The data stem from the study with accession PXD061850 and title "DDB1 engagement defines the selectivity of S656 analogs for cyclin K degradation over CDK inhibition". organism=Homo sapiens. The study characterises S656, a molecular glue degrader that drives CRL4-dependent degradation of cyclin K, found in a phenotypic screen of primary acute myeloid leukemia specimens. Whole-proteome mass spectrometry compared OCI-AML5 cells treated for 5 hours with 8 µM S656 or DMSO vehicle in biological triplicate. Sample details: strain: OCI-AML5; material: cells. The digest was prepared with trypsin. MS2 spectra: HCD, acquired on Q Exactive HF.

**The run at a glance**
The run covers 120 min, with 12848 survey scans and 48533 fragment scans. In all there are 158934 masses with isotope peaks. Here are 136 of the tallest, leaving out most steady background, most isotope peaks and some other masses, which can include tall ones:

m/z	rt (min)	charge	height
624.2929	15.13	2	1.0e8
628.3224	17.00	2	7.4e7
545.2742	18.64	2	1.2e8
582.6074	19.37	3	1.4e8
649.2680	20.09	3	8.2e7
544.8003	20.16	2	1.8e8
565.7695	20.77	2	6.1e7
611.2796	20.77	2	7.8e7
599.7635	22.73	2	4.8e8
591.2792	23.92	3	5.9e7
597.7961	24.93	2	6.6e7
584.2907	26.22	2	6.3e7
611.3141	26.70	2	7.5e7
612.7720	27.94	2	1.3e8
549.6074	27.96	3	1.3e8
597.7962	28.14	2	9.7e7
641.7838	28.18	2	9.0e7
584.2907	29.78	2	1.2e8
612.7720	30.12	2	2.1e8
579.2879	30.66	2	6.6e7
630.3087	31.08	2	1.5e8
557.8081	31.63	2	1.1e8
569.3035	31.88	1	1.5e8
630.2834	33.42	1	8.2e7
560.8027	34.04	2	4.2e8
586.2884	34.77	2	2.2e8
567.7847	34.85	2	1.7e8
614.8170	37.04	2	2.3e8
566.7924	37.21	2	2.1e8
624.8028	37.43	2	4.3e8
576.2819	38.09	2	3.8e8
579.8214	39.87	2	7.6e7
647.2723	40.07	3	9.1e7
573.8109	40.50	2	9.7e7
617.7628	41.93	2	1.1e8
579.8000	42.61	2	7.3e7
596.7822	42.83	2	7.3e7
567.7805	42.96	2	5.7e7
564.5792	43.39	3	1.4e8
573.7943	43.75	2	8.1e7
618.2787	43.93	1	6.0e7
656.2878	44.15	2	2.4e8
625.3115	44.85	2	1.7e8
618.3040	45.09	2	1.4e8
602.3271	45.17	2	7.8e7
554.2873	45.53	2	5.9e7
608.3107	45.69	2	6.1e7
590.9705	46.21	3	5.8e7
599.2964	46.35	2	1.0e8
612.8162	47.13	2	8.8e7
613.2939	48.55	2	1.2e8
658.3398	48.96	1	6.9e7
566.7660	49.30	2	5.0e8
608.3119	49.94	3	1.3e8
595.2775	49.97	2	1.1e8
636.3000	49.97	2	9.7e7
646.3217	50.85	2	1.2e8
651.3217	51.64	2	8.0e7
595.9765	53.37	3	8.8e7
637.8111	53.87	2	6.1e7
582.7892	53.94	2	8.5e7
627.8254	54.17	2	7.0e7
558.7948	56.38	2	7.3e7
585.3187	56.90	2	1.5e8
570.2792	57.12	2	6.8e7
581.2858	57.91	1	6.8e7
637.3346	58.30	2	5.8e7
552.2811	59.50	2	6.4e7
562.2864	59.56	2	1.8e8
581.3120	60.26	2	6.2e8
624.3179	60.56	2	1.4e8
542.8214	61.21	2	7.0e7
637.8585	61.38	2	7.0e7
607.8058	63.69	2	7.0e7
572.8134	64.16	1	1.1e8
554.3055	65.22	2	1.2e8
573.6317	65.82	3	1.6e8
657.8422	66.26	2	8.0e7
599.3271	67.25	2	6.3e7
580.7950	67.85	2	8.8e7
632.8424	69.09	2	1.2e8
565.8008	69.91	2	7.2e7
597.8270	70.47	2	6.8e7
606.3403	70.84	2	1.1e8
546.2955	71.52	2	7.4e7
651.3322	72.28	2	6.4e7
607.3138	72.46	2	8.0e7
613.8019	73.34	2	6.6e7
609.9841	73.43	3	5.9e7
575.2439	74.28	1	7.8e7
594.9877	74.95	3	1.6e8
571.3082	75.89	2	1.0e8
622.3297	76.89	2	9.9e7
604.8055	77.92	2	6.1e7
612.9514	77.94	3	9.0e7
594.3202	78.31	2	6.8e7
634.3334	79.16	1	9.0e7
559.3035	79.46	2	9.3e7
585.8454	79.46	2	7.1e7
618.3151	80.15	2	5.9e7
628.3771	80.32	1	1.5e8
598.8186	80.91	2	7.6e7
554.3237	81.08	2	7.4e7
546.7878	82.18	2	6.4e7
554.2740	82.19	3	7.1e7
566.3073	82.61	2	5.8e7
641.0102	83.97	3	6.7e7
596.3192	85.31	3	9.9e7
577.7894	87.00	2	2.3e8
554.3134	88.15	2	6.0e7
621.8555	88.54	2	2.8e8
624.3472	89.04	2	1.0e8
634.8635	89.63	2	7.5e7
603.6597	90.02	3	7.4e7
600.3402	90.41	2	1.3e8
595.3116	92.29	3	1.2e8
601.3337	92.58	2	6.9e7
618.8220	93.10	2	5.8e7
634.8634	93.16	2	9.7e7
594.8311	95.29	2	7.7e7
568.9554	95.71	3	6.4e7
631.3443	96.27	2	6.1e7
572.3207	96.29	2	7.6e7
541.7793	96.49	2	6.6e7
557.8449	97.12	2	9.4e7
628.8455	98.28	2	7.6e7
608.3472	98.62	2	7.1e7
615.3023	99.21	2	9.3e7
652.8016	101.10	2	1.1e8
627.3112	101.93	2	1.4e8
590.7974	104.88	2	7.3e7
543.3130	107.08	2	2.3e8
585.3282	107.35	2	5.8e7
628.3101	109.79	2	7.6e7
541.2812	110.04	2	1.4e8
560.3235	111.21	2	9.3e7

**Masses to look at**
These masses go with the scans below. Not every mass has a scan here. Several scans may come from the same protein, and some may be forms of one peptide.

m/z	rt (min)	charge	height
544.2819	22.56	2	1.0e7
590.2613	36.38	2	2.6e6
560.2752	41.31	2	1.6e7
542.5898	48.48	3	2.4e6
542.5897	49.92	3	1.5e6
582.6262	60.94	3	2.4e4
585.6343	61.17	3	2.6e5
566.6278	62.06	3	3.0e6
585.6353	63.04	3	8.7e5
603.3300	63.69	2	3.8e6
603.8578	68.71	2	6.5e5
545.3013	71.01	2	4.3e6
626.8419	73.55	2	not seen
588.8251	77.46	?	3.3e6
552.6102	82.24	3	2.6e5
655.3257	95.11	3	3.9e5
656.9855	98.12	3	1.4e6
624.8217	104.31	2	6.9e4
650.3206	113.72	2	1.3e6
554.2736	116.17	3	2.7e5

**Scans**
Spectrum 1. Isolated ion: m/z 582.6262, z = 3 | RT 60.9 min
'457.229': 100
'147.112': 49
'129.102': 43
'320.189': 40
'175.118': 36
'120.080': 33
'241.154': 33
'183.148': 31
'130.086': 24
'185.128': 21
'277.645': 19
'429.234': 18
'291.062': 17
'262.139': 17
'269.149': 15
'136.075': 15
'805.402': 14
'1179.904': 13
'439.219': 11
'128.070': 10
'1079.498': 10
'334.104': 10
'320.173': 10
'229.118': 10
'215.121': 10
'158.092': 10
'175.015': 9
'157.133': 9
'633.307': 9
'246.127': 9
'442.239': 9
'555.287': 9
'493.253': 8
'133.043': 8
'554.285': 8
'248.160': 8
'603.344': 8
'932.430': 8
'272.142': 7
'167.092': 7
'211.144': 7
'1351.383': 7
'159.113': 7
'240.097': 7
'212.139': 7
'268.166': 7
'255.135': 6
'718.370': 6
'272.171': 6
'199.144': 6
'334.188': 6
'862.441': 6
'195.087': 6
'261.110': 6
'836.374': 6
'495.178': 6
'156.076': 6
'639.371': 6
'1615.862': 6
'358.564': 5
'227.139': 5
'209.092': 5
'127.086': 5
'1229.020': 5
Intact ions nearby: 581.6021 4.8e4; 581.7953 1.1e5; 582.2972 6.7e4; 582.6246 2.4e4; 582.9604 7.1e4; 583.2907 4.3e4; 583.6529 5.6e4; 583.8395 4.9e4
Potential peptides:
1) RYHPLFGNQEELDK (confidence 0.99)
Fragment assignments: 120.080 -> immonium F, 129.102 -> y1-H2O, 130.086 -> y1-NH3, 136.075 -> immonium Y, 147.112 -> y1, 183.148 -> internal PL-CO, 211.144 -> internal PL, 229.118 -> b3++, 262.139 -> y2, 277.645 -> b4++, 320.173 -> b2, 334.188 -> b5++, 429.234 -> a3, 439.219 -> b3-H2O, 457.229 -> b3, 493.253 -> b8++, 554.285 -> b4, 633.307 -> y5, 932.430 -> y8, 1079.498 -> y9

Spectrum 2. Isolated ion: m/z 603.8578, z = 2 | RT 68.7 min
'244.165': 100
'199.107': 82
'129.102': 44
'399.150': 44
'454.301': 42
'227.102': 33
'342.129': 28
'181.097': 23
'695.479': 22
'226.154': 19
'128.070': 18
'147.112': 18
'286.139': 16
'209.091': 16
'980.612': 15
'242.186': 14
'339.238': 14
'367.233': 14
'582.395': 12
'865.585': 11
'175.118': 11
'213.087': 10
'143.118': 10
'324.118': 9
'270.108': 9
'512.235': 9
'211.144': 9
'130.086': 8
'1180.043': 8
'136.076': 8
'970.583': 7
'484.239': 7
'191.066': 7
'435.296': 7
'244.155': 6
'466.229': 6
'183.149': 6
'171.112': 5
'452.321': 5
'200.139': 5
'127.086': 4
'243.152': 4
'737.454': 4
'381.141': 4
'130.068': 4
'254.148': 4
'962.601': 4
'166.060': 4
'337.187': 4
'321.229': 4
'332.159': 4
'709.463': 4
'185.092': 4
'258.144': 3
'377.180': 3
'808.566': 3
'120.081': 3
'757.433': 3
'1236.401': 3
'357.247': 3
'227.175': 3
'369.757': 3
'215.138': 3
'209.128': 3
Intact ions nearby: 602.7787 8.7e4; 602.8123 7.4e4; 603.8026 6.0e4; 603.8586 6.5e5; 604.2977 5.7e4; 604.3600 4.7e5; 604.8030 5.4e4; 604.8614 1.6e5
Potential peptides:
1) (+26)-EADGILKPLPK (confidence 0.85)
2) none of these (confidence 0.15)
Fragment assignments: 128.070 -> a1, 129.102 -> y1-H2O, 130.086 -> y1-NH3, 143.118 -> internal GI-CO, 147.112 -> y1, 171.112 -> internal GI, 183.149 -> internal PL-CO, 199.107 -> a2, 209.091 -> b2-H2O, 211.144 -> internal PL, 226.154 -> y2-H2O, 227.102 -> b2, 227.175 -> internal IL, 242.186 -> internal LK, 244.165 -> y2, 286.139 -> internal DGI, 324.118 -> b3-H2O, 339.238 -> y3-H2O, 342.129 -> b3, 357.247 -> y3, 381.141 -> b4-H2O, 399.150 -> b4, 452.321 -> internal ILKP, 454.301 -> y4, 484.239 -> a5, 512.235 -> b5, 582.395 -> y5, 695.479 -> y6, 808.566 -> y7, 865.585 -> y8, 962.601 -> y9-H2O, 980.612 -> y9

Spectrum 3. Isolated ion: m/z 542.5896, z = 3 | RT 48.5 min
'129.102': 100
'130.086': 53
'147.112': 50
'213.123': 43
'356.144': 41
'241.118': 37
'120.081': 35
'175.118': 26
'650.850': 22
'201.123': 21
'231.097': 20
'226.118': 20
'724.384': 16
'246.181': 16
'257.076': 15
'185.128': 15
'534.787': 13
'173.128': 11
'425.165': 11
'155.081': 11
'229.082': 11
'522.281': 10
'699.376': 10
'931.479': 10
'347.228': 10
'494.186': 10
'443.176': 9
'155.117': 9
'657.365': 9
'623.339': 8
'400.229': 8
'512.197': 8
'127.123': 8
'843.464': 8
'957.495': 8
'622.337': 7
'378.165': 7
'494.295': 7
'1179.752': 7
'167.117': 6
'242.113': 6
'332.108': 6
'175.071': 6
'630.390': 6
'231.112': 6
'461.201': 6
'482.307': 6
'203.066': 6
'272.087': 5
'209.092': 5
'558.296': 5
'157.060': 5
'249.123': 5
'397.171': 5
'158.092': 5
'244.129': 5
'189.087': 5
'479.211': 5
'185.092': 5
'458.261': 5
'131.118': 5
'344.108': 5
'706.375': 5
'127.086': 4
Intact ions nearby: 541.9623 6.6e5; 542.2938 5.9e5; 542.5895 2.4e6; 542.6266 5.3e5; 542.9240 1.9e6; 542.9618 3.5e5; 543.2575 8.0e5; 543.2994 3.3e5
Potential peptides:
1) (+26)-VDDSSEDKTEFTVK (confidence 0.90)
Fragment assignments: 120.081 -> immonium F, 129.102 -> y1-H2O, 130.086 -> y1-NH3, 147.112 -> y1, 213.123 -> a2, 241.118 -> b2, 246.181 -> y2, 332.108 -> internal SED, 347.228 -> y3, 356.144 -> b3, 378.165 -> internal TEF, 425.165 -> b4-H2O, 443.176 -> b4, 479.211 -> internal TEFT, 494.295 -> y4, 512.197 -> b5-H2O, 623.339 -> y5, 706.375 -> y6-H2O, 724.384 -> y6

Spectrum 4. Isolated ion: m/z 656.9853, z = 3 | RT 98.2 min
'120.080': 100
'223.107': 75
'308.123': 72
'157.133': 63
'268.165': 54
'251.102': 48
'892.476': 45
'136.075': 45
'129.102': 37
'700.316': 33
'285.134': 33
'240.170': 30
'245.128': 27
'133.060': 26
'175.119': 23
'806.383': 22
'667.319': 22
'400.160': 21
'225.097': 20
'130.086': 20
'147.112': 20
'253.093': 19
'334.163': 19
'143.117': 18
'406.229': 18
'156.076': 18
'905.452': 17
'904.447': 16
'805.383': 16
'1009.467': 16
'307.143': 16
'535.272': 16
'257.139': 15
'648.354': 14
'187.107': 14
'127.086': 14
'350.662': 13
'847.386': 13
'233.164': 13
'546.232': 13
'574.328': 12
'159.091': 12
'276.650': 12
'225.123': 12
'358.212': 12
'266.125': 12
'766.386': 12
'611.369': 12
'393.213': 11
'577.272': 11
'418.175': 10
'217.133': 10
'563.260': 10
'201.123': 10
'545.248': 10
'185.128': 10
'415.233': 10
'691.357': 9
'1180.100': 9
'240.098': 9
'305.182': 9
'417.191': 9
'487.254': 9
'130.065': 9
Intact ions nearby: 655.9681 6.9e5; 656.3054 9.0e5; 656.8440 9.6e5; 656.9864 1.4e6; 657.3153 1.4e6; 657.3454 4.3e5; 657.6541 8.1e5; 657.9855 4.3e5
Potential peptides:
1) (+26)-LQFHDVAGDIFHQQC(cam)K (confidence 0.85)
2) none of these (confidence 0.15)
Fragment assignments: 120.080 -> immonium F, 129.102 -> y1-H2O, 130.086 -> y1-NH3, 147.112 -> y1, 240.170 -> a2, 268.165 -> b2, 276.650 -> b4++, 307.143 -> y2, 334.163 -> b5++, 350.662 -> y5++, 400.160 -> internal FHD, 415.233 -> b3, 417.191 -> y3-H2O, 418.175 -> y3-NH3, 545.248 -> y4-H2O, 546.232 -> y4-NH3, 563.260 -> y4, 667.319 -> b5, 700.316 -> y5, 766.386 -> b6, 847.386 -> y6, 1009.467 -> b9

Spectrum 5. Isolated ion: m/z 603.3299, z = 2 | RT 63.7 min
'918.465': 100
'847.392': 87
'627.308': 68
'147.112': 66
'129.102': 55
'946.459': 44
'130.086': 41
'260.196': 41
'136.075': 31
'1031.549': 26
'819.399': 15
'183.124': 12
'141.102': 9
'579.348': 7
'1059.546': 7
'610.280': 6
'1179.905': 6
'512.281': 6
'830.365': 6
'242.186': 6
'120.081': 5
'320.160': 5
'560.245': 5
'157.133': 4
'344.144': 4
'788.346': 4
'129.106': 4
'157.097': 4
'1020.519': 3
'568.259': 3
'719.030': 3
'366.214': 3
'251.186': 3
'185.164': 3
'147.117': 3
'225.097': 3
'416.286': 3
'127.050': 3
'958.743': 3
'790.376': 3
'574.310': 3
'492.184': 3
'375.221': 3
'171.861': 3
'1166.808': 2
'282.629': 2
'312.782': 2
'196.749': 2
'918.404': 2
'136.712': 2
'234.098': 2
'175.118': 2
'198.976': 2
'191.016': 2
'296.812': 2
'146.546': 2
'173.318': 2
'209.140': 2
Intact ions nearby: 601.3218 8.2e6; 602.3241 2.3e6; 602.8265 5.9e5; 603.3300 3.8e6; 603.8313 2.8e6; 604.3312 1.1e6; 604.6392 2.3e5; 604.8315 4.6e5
Potential peptides:
1) (+26)-RLSEDYGVLK (confidence 0.85)
2) none of these (confidence 0.15)
Fragment assignments: 129.102 -> y1-H2O, 130.086 -> y1-NH3, 136.075 -> immonium Y, 147.112 -> y1, 157.097 -> internal GV, 183.124 -> b1, 242.186 -> y2-H2O, 260.196 -> y2, 320.160 -> internal YGV, 366.214 -> b3-NH3, 416.286 -> y4, 512.281 -> b4, 579.348 -> y5, 610.280 -> b5-NH3, 627.308 -> b5, 790.376 -> b6, 819.399 -> a7, 830.365 -> b7-NH3, 847.392 -> b7, 918.465 -> a8, 946.459 -> b8, 1031.549 -> a9, 1059.546 -> b9

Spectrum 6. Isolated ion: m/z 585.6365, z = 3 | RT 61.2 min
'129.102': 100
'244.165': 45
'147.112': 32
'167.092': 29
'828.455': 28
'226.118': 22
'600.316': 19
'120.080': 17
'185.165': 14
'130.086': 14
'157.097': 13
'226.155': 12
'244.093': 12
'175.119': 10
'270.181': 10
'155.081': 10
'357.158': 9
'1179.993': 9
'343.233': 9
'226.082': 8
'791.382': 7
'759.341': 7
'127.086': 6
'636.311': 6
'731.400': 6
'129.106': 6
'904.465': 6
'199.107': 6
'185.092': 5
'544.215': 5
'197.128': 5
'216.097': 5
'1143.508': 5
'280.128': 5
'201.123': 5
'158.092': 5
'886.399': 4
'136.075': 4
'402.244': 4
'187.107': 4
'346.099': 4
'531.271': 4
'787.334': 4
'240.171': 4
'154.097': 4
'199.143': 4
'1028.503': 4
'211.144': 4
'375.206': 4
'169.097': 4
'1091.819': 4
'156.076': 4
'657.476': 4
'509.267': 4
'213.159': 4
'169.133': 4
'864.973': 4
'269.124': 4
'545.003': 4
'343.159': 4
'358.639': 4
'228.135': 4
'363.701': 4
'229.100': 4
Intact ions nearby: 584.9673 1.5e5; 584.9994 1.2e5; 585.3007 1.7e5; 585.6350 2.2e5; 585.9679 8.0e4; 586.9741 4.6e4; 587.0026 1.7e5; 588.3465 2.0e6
Potential peptides:
1) GVIVDKDFSH(cam)PQMPK (confidence 0.70)
2) none of these (confidence 0.30)
Fragment assignments: 120.080 -> immonium F, 129.102 -> a2, 130.086 -> y1-NH3, 147.112 -> y1, 157.097 -> b2, 185.165 -> internal VI-CO, 213.159 -> internal VI, 226.118 -> internal PQ, 226.155 -> y2-H2O, 229.100 -> internal MP, 244.165 -> y2, 270.181 -> b3, 357.158 -> internal PQM, 375.206 -> y3, 544.215 -> internal DFSH(cam), 600.316 -> y5, 636.311 -> y10++, 791.382 -> y13-NH3++, 1028.503 -> y8

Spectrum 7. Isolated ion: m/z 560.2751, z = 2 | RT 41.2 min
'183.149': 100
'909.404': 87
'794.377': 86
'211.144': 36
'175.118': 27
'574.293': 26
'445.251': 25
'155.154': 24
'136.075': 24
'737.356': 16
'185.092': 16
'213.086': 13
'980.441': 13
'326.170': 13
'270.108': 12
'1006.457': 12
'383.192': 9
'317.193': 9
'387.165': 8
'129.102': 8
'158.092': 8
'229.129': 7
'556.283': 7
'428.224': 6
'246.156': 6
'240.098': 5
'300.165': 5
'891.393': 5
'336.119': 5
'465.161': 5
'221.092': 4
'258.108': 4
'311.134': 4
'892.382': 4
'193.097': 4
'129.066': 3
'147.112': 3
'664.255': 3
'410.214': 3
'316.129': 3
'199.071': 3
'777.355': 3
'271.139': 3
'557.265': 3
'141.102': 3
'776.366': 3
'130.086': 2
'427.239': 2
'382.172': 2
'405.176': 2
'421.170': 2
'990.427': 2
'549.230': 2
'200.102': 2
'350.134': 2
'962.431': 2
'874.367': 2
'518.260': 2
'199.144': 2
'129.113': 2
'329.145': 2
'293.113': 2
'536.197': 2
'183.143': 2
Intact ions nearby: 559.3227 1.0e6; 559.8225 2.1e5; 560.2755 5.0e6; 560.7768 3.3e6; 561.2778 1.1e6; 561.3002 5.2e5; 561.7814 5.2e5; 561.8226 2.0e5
Potential peptides:
1) (+26)-IADGYEQAAR (confidence 0.85)
2) none of these (confidence 0.15)
Fragment assignments: 129.113 -> immonium R, 136.075 -> immonium Y, 158.092 -> y1-NH3, 175.118 -> y1, 183.149 -> a2, 193.097 -> internal GY-CO, 200.102 -> internal QA, 211.144 -> b2, 221.092 -> internal GY, 229.129 -> y2-NH3, 240.098 -> internal EQ-H2O, 246.156 -> y2, 258.108 -> internal EQ, 271.139 -> internal QAA, 293.113 -> internal YE, 300.165 -> y3-NH3, 311.134 -> internal EQA-H2O, 317.193 -> y3, 326.170 -> b3, 329.145 -> internal EQA, 336.119 -> internal DGY, 350.134 -> internal GYE, 383.192 -> b4, 421.170 -> internal YEQ, 427.239 -> y4-H2O, 428.224 -> y4-NH3, 445.251 -> y4, 465.161 -> internal DGYE, 556.283 -> y5-H2O, 557.265 -> y5-NH3, 574.293 -> y5, 737.356 -> y6, 776.366 -> y7-H2O, 777.355 -> y7-NH3, 794.377 -> y7, 891.393 -> y8-H2O, 892.382 -> y8-NH3, 909.404 -> y8, 962.431 -> y9-H2O, 980.441 -> y9

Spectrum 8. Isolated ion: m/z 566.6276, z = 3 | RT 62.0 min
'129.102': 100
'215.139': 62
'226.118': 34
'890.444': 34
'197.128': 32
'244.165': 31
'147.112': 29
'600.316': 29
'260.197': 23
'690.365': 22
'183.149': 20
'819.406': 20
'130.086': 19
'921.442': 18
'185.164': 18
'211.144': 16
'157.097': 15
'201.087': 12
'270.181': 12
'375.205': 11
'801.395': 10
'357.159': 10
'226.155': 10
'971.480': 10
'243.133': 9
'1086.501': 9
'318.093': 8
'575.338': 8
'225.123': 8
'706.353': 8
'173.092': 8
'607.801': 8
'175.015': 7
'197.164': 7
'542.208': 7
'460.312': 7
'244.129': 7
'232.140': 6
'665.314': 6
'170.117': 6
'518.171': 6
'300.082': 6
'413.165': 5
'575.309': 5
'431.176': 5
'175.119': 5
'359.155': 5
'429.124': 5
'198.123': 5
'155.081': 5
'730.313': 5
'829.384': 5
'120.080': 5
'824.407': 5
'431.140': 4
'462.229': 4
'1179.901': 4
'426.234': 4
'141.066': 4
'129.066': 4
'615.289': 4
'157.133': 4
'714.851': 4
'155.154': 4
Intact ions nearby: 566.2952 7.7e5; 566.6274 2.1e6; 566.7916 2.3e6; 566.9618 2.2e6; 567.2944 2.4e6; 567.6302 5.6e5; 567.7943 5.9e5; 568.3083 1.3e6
Potential peptides:
1) GVIVDKDFSHPQMPK (confidence 0.99)
Fragment assignments: 120.080 -> immonium F, 129.102 -> a2, 130.086 -> y1-NH3, 147.112 -> y1, 157.097 -> b2, 226.155 -> y2-H2O, 244.165 -> y2, 270.181 -> b3, 357.159 -> internal PQM, 359.155 -> internal DKD, 375.205 -> y3, 600.316 -> y5, 607.801 -> y10++, 665.314 -> y11++, 714.851 -> y12++, 824.407 -> y7, 971.480 -> y8, 1086.501 -> y9
Likely interfering peptide: ELAEDDSILK, charge 2, m/z 566.79; its peaks: 243.133 -> b2, 260.197 -> y2, 460.312 -> y4, 575.338 -> y5, 690.365 -> y6, 819.406 -> y7, 890.444 -> y8

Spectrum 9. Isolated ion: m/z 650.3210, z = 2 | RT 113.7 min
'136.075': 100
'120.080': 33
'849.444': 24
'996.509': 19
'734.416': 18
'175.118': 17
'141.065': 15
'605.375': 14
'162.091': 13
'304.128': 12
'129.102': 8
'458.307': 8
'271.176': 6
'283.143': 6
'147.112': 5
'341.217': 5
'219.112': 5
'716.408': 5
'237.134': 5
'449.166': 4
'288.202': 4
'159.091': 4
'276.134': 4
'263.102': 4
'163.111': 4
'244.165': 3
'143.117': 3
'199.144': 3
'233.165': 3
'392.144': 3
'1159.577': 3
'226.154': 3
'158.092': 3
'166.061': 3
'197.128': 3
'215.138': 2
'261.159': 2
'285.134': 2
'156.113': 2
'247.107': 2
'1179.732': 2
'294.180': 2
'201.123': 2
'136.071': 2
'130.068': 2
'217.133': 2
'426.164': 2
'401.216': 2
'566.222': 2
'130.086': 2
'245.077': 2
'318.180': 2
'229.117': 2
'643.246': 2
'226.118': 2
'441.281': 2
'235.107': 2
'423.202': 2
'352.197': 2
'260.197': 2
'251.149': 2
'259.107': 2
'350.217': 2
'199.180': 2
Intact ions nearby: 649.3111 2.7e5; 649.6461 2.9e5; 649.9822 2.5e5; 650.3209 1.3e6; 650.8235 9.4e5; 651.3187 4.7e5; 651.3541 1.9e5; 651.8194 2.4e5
Potential peptides:
1) (+26)-GGYFDEFGIIR (confidence 0.90)
Fragment assignments: 120.080 -> immonium F, 136.075 -> immonium Y, 141.065 -> b2, 158.092 -> y1-NH3, 175.118 -> y1, 235.107 -> internal FD-CO, 245.077 -> internal DE, 263.102 -> internal FD, 271.176 -> y2-NH3, 276.134 -> a3, 288.202 -> y2, 304.128 -> b3, 318.180 -> internal FGI, 392.144 -> internal FDE, 426.164 -> internal YFD, 441.281 -> y4-NH3, 449.166 -> internal DEFG, 458.307 -> y4, 566.222 -> b5, 605.375 -> y5, 716.408 -> y6-H2O, 734.416 -> y6, 849.444 -> y7, 996.509 -> y8, 1159.577 -> y9

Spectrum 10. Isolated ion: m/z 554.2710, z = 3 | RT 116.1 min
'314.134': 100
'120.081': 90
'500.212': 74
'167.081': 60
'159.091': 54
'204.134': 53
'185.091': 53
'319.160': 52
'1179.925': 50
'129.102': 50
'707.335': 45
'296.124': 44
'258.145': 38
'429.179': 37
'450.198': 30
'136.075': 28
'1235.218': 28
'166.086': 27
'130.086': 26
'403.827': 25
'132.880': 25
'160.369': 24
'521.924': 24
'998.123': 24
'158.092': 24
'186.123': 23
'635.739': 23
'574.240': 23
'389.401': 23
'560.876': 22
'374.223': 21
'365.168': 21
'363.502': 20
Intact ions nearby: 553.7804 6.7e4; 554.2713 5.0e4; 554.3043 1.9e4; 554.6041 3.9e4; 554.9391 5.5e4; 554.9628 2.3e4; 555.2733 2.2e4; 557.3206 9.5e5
Potential peptides:
1) (+26)-ASEWVQQVSGLMDGK (confidence 0.90)
Fragment assignments: 129.102 -> y1-H2O, 130.086 -> y1-NH3, 159.091 -> immonium W, 167.081 -> b2-H2O, 185.091 -> b2, 186.123 -> y2-H2O, 204.134 -> y2, 258.145 -> internal SGL, 296.124 -> b3-H2O, 314.134 -> b3, 319.160 -> y3, 450.198 -> y4, 500.212 -> b4, 707.335 -> y7

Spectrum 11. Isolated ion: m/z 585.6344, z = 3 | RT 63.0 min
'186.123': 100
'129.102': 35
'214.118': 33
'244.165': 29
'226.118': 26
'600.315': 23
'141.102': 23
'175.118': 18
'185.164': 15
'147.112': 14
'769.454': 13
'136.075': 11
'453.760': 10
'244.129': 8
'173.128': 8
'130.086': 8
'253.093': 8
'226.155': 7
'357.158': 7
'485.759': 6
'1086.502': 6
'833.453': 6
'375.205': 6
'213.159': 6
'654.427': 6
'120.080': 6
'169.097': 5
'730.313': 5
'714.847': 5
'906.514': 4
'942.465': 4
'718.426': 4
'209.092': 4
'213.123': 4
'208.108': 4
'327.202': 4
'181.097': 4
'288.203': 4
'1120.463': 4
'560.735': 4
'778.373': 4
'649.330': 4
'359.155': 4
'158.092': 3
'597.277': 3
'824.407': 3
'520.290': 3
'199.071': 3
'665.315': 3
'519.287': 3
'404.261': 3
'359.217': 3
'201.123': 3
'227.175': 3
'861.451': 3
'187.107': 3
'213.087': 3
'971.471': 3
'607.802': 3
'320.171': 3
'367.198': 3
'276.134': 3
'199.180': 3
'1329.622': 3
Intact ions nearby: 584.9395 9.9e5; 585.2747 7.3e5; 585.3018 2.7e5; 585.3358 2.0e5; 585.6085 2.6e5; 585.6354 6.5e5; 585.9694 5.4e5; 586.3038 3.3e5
Against scan 8, this peptide measures about 57.02 Da heavier. Shared peaks include that scan's y3, y5, y7, y8, y9, y10++, y11++ and y12++. Shifted by that mass: scan 8's b2 to 214.118, b3 to 327.202.
Potential peptides:
1) (cam)-GVIVDKDFSHPQMPK (confidence 0.70)
2) none of these (confidence 0.30)
Fragment assignments: 120.080 -> immonium F, 129.102 -> y1-H2O, 130.086 -> y1-NH3, 147.112 -> y1, 185.164 -> internal VI-CO, 186.123 -> a2, 213.159 -> internal VI, 214.118 -> b2, 226.118 -> internal PQ, 226.155 -> y2-H2O, 244.129 -> internal DK, 244.165 -> y2, 327.202 -> b3, 357.158 -> internal PQM, 359.155 -> internal DKD, 375.205 -> y3, 600.315 -> y5, 607.802 -> y10++, 665.315 -> y11++, 714.847 -> y12++, 824.407 -> y7, 971.471 -> y8, 1086.502 -> y9, 1329.622 -> y11

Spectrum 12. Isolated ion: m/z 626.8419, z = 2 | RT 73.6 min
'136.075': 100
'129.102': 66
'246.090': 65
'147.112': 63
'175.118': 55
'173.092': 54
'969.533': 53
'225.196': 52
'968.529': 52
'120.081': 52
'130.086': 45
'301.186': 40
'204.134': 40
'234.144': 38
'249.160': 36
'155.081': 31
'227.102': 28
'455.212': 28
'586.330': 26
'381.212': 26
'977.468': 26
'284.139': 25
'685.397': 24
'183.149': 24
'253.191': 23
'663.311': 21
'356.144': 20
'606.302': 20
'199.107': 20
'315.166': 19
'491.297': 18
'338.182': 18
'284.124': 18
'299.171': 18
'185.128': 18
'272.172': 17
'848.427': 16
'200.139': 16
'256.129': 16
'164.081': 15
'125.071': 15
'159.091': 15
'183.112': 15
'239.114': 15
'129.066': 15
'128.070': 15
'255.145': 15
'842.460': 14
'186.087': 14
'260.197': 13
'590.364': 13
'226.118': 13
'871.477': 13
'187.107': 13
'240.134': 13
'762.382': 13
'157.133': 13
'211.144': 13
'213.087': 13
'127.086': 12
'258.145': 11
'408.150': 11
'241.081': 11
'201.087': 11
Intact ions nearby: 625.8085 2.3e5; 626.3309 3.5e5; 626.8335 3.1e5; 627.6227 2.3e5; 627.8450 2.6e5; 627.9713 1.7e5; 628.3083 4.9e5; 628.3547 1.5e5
Potential peptides:
1) (+26)-ILTHVAEMQGK (confidence 0.80)
2) none of these (confidence 0.20)
Fragment assignments: 129.102 -> y1-H2O, 130.086 -> y1-NH3, 147.112 -> y1, 187.107 -> y2-NH3, 204.134 -> y2, 225.196 -> a2, 253.191 -> b2, 315.166 -> y3-NH3, 491.297 -> b4, 590.364 -> b5, 663.311 -> y6, 762.382 -> y7

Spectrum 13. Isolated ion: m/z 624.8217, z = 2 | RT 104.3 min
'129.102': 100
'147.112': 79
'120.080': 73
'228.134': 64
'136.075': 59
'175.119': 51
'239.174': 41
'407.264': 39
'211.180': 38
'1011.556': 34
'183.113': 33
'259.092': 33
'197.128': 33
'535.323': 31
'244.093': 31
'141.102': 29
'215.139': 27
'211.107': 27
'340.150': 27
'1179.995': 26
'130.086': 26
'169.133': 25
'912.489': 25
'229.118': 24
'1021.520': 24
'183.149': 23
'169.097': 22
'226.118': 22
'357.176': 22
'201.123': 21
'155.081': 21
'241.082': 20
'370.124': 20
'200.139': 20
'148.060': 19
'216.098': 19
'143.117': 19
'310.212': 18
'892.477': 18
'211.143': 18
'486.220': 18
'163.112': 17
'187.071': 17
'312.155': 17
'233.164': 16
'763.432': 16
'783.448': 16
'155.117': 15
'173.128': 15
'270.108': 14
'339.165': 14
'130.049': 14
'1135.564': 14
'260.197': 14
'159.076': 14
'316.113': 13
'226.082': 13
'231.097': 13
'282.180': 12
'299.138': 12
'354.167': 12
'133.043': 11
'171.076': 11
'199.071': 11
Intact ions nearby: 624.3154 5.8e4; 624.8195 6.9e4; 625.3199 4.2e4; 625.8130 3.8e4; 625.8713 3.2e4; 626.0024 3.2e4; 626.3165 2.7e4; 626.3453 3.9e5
Potential peptides:
1) INEEEVQFLK (confidence 0.90)
Fragment assignments: 120.080 -> immonium F, 129.102 -> y1-H2O, 130.086 -> y1-NH3, 147.112 -> y1, 200.139 -> a2, 211.107 -> b2-NH3, 228.134 -> b2, 260.197 -> y2, 339.165 -> b3-H2O, 340.150 -> b3-NH3, 357.176 -> b3, 407.264 -> y3, 486.220 -> b4, 535.323 -> y4, 763.432 -> y6, 892.477 -> y7, 1021.520 -> y8, 1135.564 -> y9

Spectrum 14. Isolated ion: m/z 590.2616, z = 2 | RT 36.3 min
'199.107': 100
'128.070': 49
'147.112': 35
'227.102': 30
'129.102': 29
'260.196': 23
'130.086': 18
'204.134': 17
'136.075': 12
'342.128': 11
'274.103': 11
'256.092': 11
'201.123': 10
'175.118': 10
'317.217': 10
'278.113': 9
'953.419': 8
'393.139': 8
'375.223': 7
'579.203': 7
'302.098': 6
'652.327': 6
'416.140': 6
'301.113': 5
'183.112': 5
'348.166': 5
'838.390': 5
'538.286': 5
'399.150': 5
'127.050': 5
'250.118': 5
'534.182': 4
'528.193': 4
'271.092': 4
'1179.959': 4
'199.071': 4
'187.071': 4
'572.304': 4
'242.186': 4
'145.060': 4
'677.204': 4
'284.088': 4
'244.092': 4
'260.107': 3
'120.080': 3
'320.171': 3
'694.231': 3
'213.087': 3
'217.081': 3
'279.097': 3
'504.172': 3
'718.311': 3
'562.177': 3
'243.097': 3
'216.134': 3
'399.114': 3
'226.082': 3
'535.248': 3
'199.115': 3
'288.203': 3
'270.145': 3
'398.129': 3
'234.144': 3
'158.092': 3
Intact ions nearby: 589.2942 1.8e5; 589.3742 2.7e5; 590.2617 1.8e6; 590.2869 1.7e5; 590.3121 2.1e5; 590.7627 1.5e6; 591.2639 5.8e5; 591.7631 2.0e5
Potential peptides:
1) (+26)-AEDGENYDIK (confidence 0.90)
Fragment assignments: 129.102 -> y1-H2O, 130.086 -> y1-NH3, 136.075 -> immonium Y, 147.112 -> y1, 187.071 -> internal GE, 199.107 -> a2, 226.082 -> internal EN-H2O, 227.102 -> b2, 242.186 -> y2-H2O, 244.092 -> internal EN, 250.118 -> internal NY-CO, 260.196 -> y2, 278.113 -> internal NY, 279.097 -> internal YD, 284.088 -> internal EDG-H2O, 301.113 -> internal GEN, 302.098 -> internal EDG, 342.128 -> b3, 375.223 -> y3, 393.139 -> internal NYD, 399.150 -> b4, 416.140 -> internal DGEN, 528.193 -> b5, 538.286 -> y4, 652.327 -> y5, 838.390 -> y7, 953.419 -> y8

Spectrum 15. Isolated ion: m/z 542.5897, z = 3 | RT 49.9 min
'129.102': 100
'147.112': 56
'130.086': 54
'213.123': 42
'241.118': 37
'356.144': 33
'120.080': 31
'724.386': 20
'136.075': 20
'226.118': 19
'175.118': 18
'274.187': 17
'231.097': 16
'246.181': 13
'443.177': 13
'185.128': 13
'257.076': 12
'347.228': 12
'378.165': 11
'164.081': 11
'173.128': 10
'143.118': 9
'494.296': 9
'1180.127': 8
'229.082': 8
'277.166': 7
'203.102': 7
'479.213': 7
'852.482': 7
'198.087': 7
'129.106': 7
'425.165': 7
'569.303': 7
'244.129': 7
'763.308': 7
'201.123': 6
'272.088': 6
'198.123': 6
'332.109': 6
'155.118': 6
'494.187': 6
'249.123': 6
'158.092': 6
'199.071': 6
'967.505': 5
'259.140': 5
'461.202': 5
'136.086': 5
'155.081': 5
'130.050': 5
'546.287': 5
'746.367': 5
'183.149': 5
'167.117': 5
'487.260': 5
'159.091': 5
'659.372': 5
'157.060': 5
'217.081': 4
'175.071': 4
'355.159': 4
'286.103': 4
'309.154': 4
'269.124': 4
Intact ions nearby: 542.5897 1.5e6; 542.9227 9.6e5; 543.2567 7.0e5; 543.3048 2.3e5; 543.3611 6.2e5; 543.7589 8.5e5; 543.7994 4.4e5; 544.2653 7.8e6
The same precursor as scan 3. The peaks in common include that scan's b2, b3, b4, y1, y2, y3, y4 and y6.
Potential peptides:
1) (+26)-VDDSSEDKTEFTVK (confidence 0.85)
2) none of these (confidence 0.15)
Fragment assignments: 120.080 -> immonium F, 129.102 -> y1-H2O, 130.086 -> y1-NH3, 147.112 -> y1, 157.060 -> internal SS-H2O, 173.128 -> internal TV-CO, 175.071 -> internal SS, 199.071 -> internal SE-H2O, 201.123 -> internal TV, 203.102 -> internal TE-CO, 213.123 -> a2, 217.081 -> internal SE, 231.097 -> internal TE, 241.118 -> b2, 244.129 -> internal DK, 246.181 -> y2, 249.123 -> internal FT, 332.109 -> internal SED, 347.228 -> y3, 356.144 -> b3, 378.165 -> internal TEF, 425.165 -> b4-H2O, 443.177 -> b4, 479.213 -> internal TEFT, 494.296 -> y4, 724.386 -> y6, 852.482 -> y7, 967.505 -> y8

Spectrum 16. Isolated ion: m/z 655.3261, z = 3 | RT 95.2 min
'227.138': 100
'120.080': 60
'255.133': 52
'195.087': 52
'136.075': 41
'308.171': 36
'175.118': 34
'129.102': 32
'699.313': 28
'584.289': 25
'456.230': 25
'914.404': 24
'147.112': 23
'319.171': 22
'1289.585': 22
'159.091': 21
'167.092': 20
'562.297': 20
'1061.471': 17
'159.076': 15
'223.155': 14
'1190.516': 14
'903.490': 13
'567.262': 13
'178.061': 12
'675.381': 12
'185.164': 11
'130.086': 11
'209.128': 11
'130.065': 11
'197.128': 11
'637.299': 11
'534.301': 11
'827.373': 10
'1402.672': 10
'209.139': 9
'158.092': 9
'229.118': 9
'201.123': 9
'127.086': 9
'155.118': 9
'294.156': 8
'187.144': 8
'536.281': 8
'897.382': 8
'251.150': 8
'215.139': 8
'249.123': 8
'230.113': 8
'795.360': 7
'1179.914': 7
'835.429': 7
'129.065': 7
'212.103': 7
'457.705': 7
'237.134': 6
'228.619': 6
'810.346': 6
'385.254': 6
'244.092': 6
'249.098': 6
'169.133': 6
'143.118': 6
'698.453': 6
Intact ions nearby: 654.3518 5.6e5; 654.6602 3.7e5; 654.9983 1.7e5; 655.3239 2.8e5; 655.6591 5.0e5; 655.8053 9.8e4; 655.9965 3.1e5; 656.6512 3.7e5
Potential peptides:
1) (+26)-DLIGHIVEFSQDQHGSR (confidence 0.90)
Fragment assignments: 120.080 -> immonium F, 158.092 -> y1-NH3, 167.092 -> internal GH-CO, 175.118 -> y1, 195.087 -> internal GH, 201.123 -> internal VE-CO, 223.155 -> internal HI-CO, 227.138 -> a2, 228.619 -> y4++, 229.118 -> internal VE, 244.092 -> internal QD, 251.150 -> internal HI, 255.133 -> b2, 308.171 -> internal IGH, 319.171 -> y3, 456.230 -> y4, 457.705 -> y8++, 534.301 -> a5, 562.297 -> b5, 567.262 -> y5-NH3, 584.289 -> y5, 675.381 -> b6, 699.313 -> y6, 810.346 -> y7-NH3, 827.373 -> y7, 897.382 -> y8-NH3, 903.490 -> b8, 914.404 -> y8, 1061.471 -> y9, 1190.516 -> y10, 1289.585 -> y11, 1402.672 -> y12

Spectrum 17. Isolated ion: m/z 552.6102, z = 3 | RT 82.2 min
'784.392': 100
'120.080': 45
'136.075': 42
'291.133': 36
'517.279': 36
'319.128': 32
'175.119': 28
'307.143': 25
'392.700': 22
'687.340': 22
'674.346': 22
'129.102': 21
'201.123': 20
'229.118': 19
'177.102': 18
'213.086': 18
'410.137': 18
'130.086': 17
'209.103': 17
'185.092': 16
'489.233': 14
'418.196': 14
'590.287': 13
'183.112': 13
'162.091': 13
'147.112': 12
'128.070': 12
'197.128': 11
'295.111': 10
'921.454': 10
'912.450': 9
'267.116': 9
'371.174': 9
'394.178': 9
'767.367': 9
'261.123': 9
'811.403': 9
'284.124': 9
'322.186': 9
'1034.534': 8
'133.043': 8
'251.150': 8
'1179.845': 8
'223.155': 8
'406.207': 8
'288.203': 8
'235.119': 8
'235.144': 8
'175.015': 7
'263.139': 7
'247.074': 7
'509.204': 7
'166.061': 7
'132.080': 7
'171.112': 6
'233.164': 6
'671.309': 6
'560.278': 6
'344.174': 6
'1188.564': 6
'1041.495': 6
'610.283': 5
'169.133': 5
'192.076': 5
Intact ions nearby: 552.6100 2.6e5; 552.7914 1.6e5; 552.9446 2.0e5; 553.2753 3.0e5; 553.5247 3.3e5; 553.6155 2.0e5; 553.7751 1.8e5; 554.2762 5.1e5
Potential peptides:
1) LDMYVLHPPSAGAER (confidence 0.95)
Fragment assignments: 136.075 -> immonium Y, 175.119 -> y1, 201.123 -> a2, 229.118 -> b2, 344.174 -> y7++, 392.700 -> y8++, 394.178 -> internal MYV, 410.137 -> internal DMY, 509.204 -> internal DMYV, 590.287 -> y6, 687.340 -> y7, 767.367 -> y8-NH3, 784.392 -> y8, 921.454 -> y9, 1034.534 -> y10

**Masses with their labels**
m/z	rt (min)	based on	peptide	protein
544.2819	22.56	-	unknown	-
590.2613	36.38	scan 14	(+26)-AEDGENYDIK	TBCA
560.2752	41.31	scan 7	(+26)-IADGYEQAAR	CCT5
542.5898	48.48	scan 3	(+26)-VDDSSEDKTEFTVK	AARS1
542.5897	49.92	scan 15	(+26)-VDDSSEDKTEFTVK	AARS1
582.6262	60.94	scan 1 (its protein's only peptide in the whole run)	RYHPLFGNQEELDK	ARAP1 (rests on one peptide)
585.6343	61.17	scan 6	GVIVDKDFSH(cam)PQMPK (uncertain)	CCT5, if the peptide is right
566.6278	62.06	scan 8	GVIVDKDFSHPQMPK	CCT5
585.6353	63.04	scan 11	(cam)-GVIVDKDFSHPQMPK (uncertain)	CCT5, if the peptide is right
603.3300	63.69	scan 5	(+26)-RLSEDYGVLK	PRDX2
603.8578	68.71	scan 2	(+26)-EADGILKPLPK	AARS1
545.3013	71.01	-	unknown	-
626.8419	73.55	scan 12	(+26)-ILTHVAEMQGK (uncertain)	SUN2, if the peptide is right
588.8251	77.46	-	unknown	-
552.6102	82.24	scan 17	LDMYVLHPPSAGAER	MAP1S
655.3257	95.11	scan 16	(+26)-DLIGHIVEFSQDQHGSR	PUM2
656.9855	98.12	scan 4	(+26)-LQFHDVAGDIFHQQC(cam)K	G6PD
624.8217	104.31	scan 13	INEEEVQFLK	AARS1
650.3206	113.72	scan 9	(+26)-GGYFDEFGIIR	G6PD
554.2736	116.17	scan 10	(+26)-ASEWVQQVSGLMDGK	AARS1

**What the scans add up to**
- Scans 2, 3, 10, 13 and 15: 4 peptides of Alanine--tRNA ligase, cytoplasmic (AARS1, P49588). These scans cover residues 225-235, 375-384, 551-564 and 916-930 of its 968 residues.
- Scans 4 and 9: 2 peptides of Glucose-6-phosphate 1-dehydrogenase (G6PD, P11413). These scans cover residues 247-257 and 371-386 of its 515 residues.
- Scans 7 and 8: 2 peptides of T-complex protein 1 subunit epsilon (CCT5, P48643). These scans cover residues 133-142 and 227-241 of its 541 residues. Scans 6 and 11 may belong here too.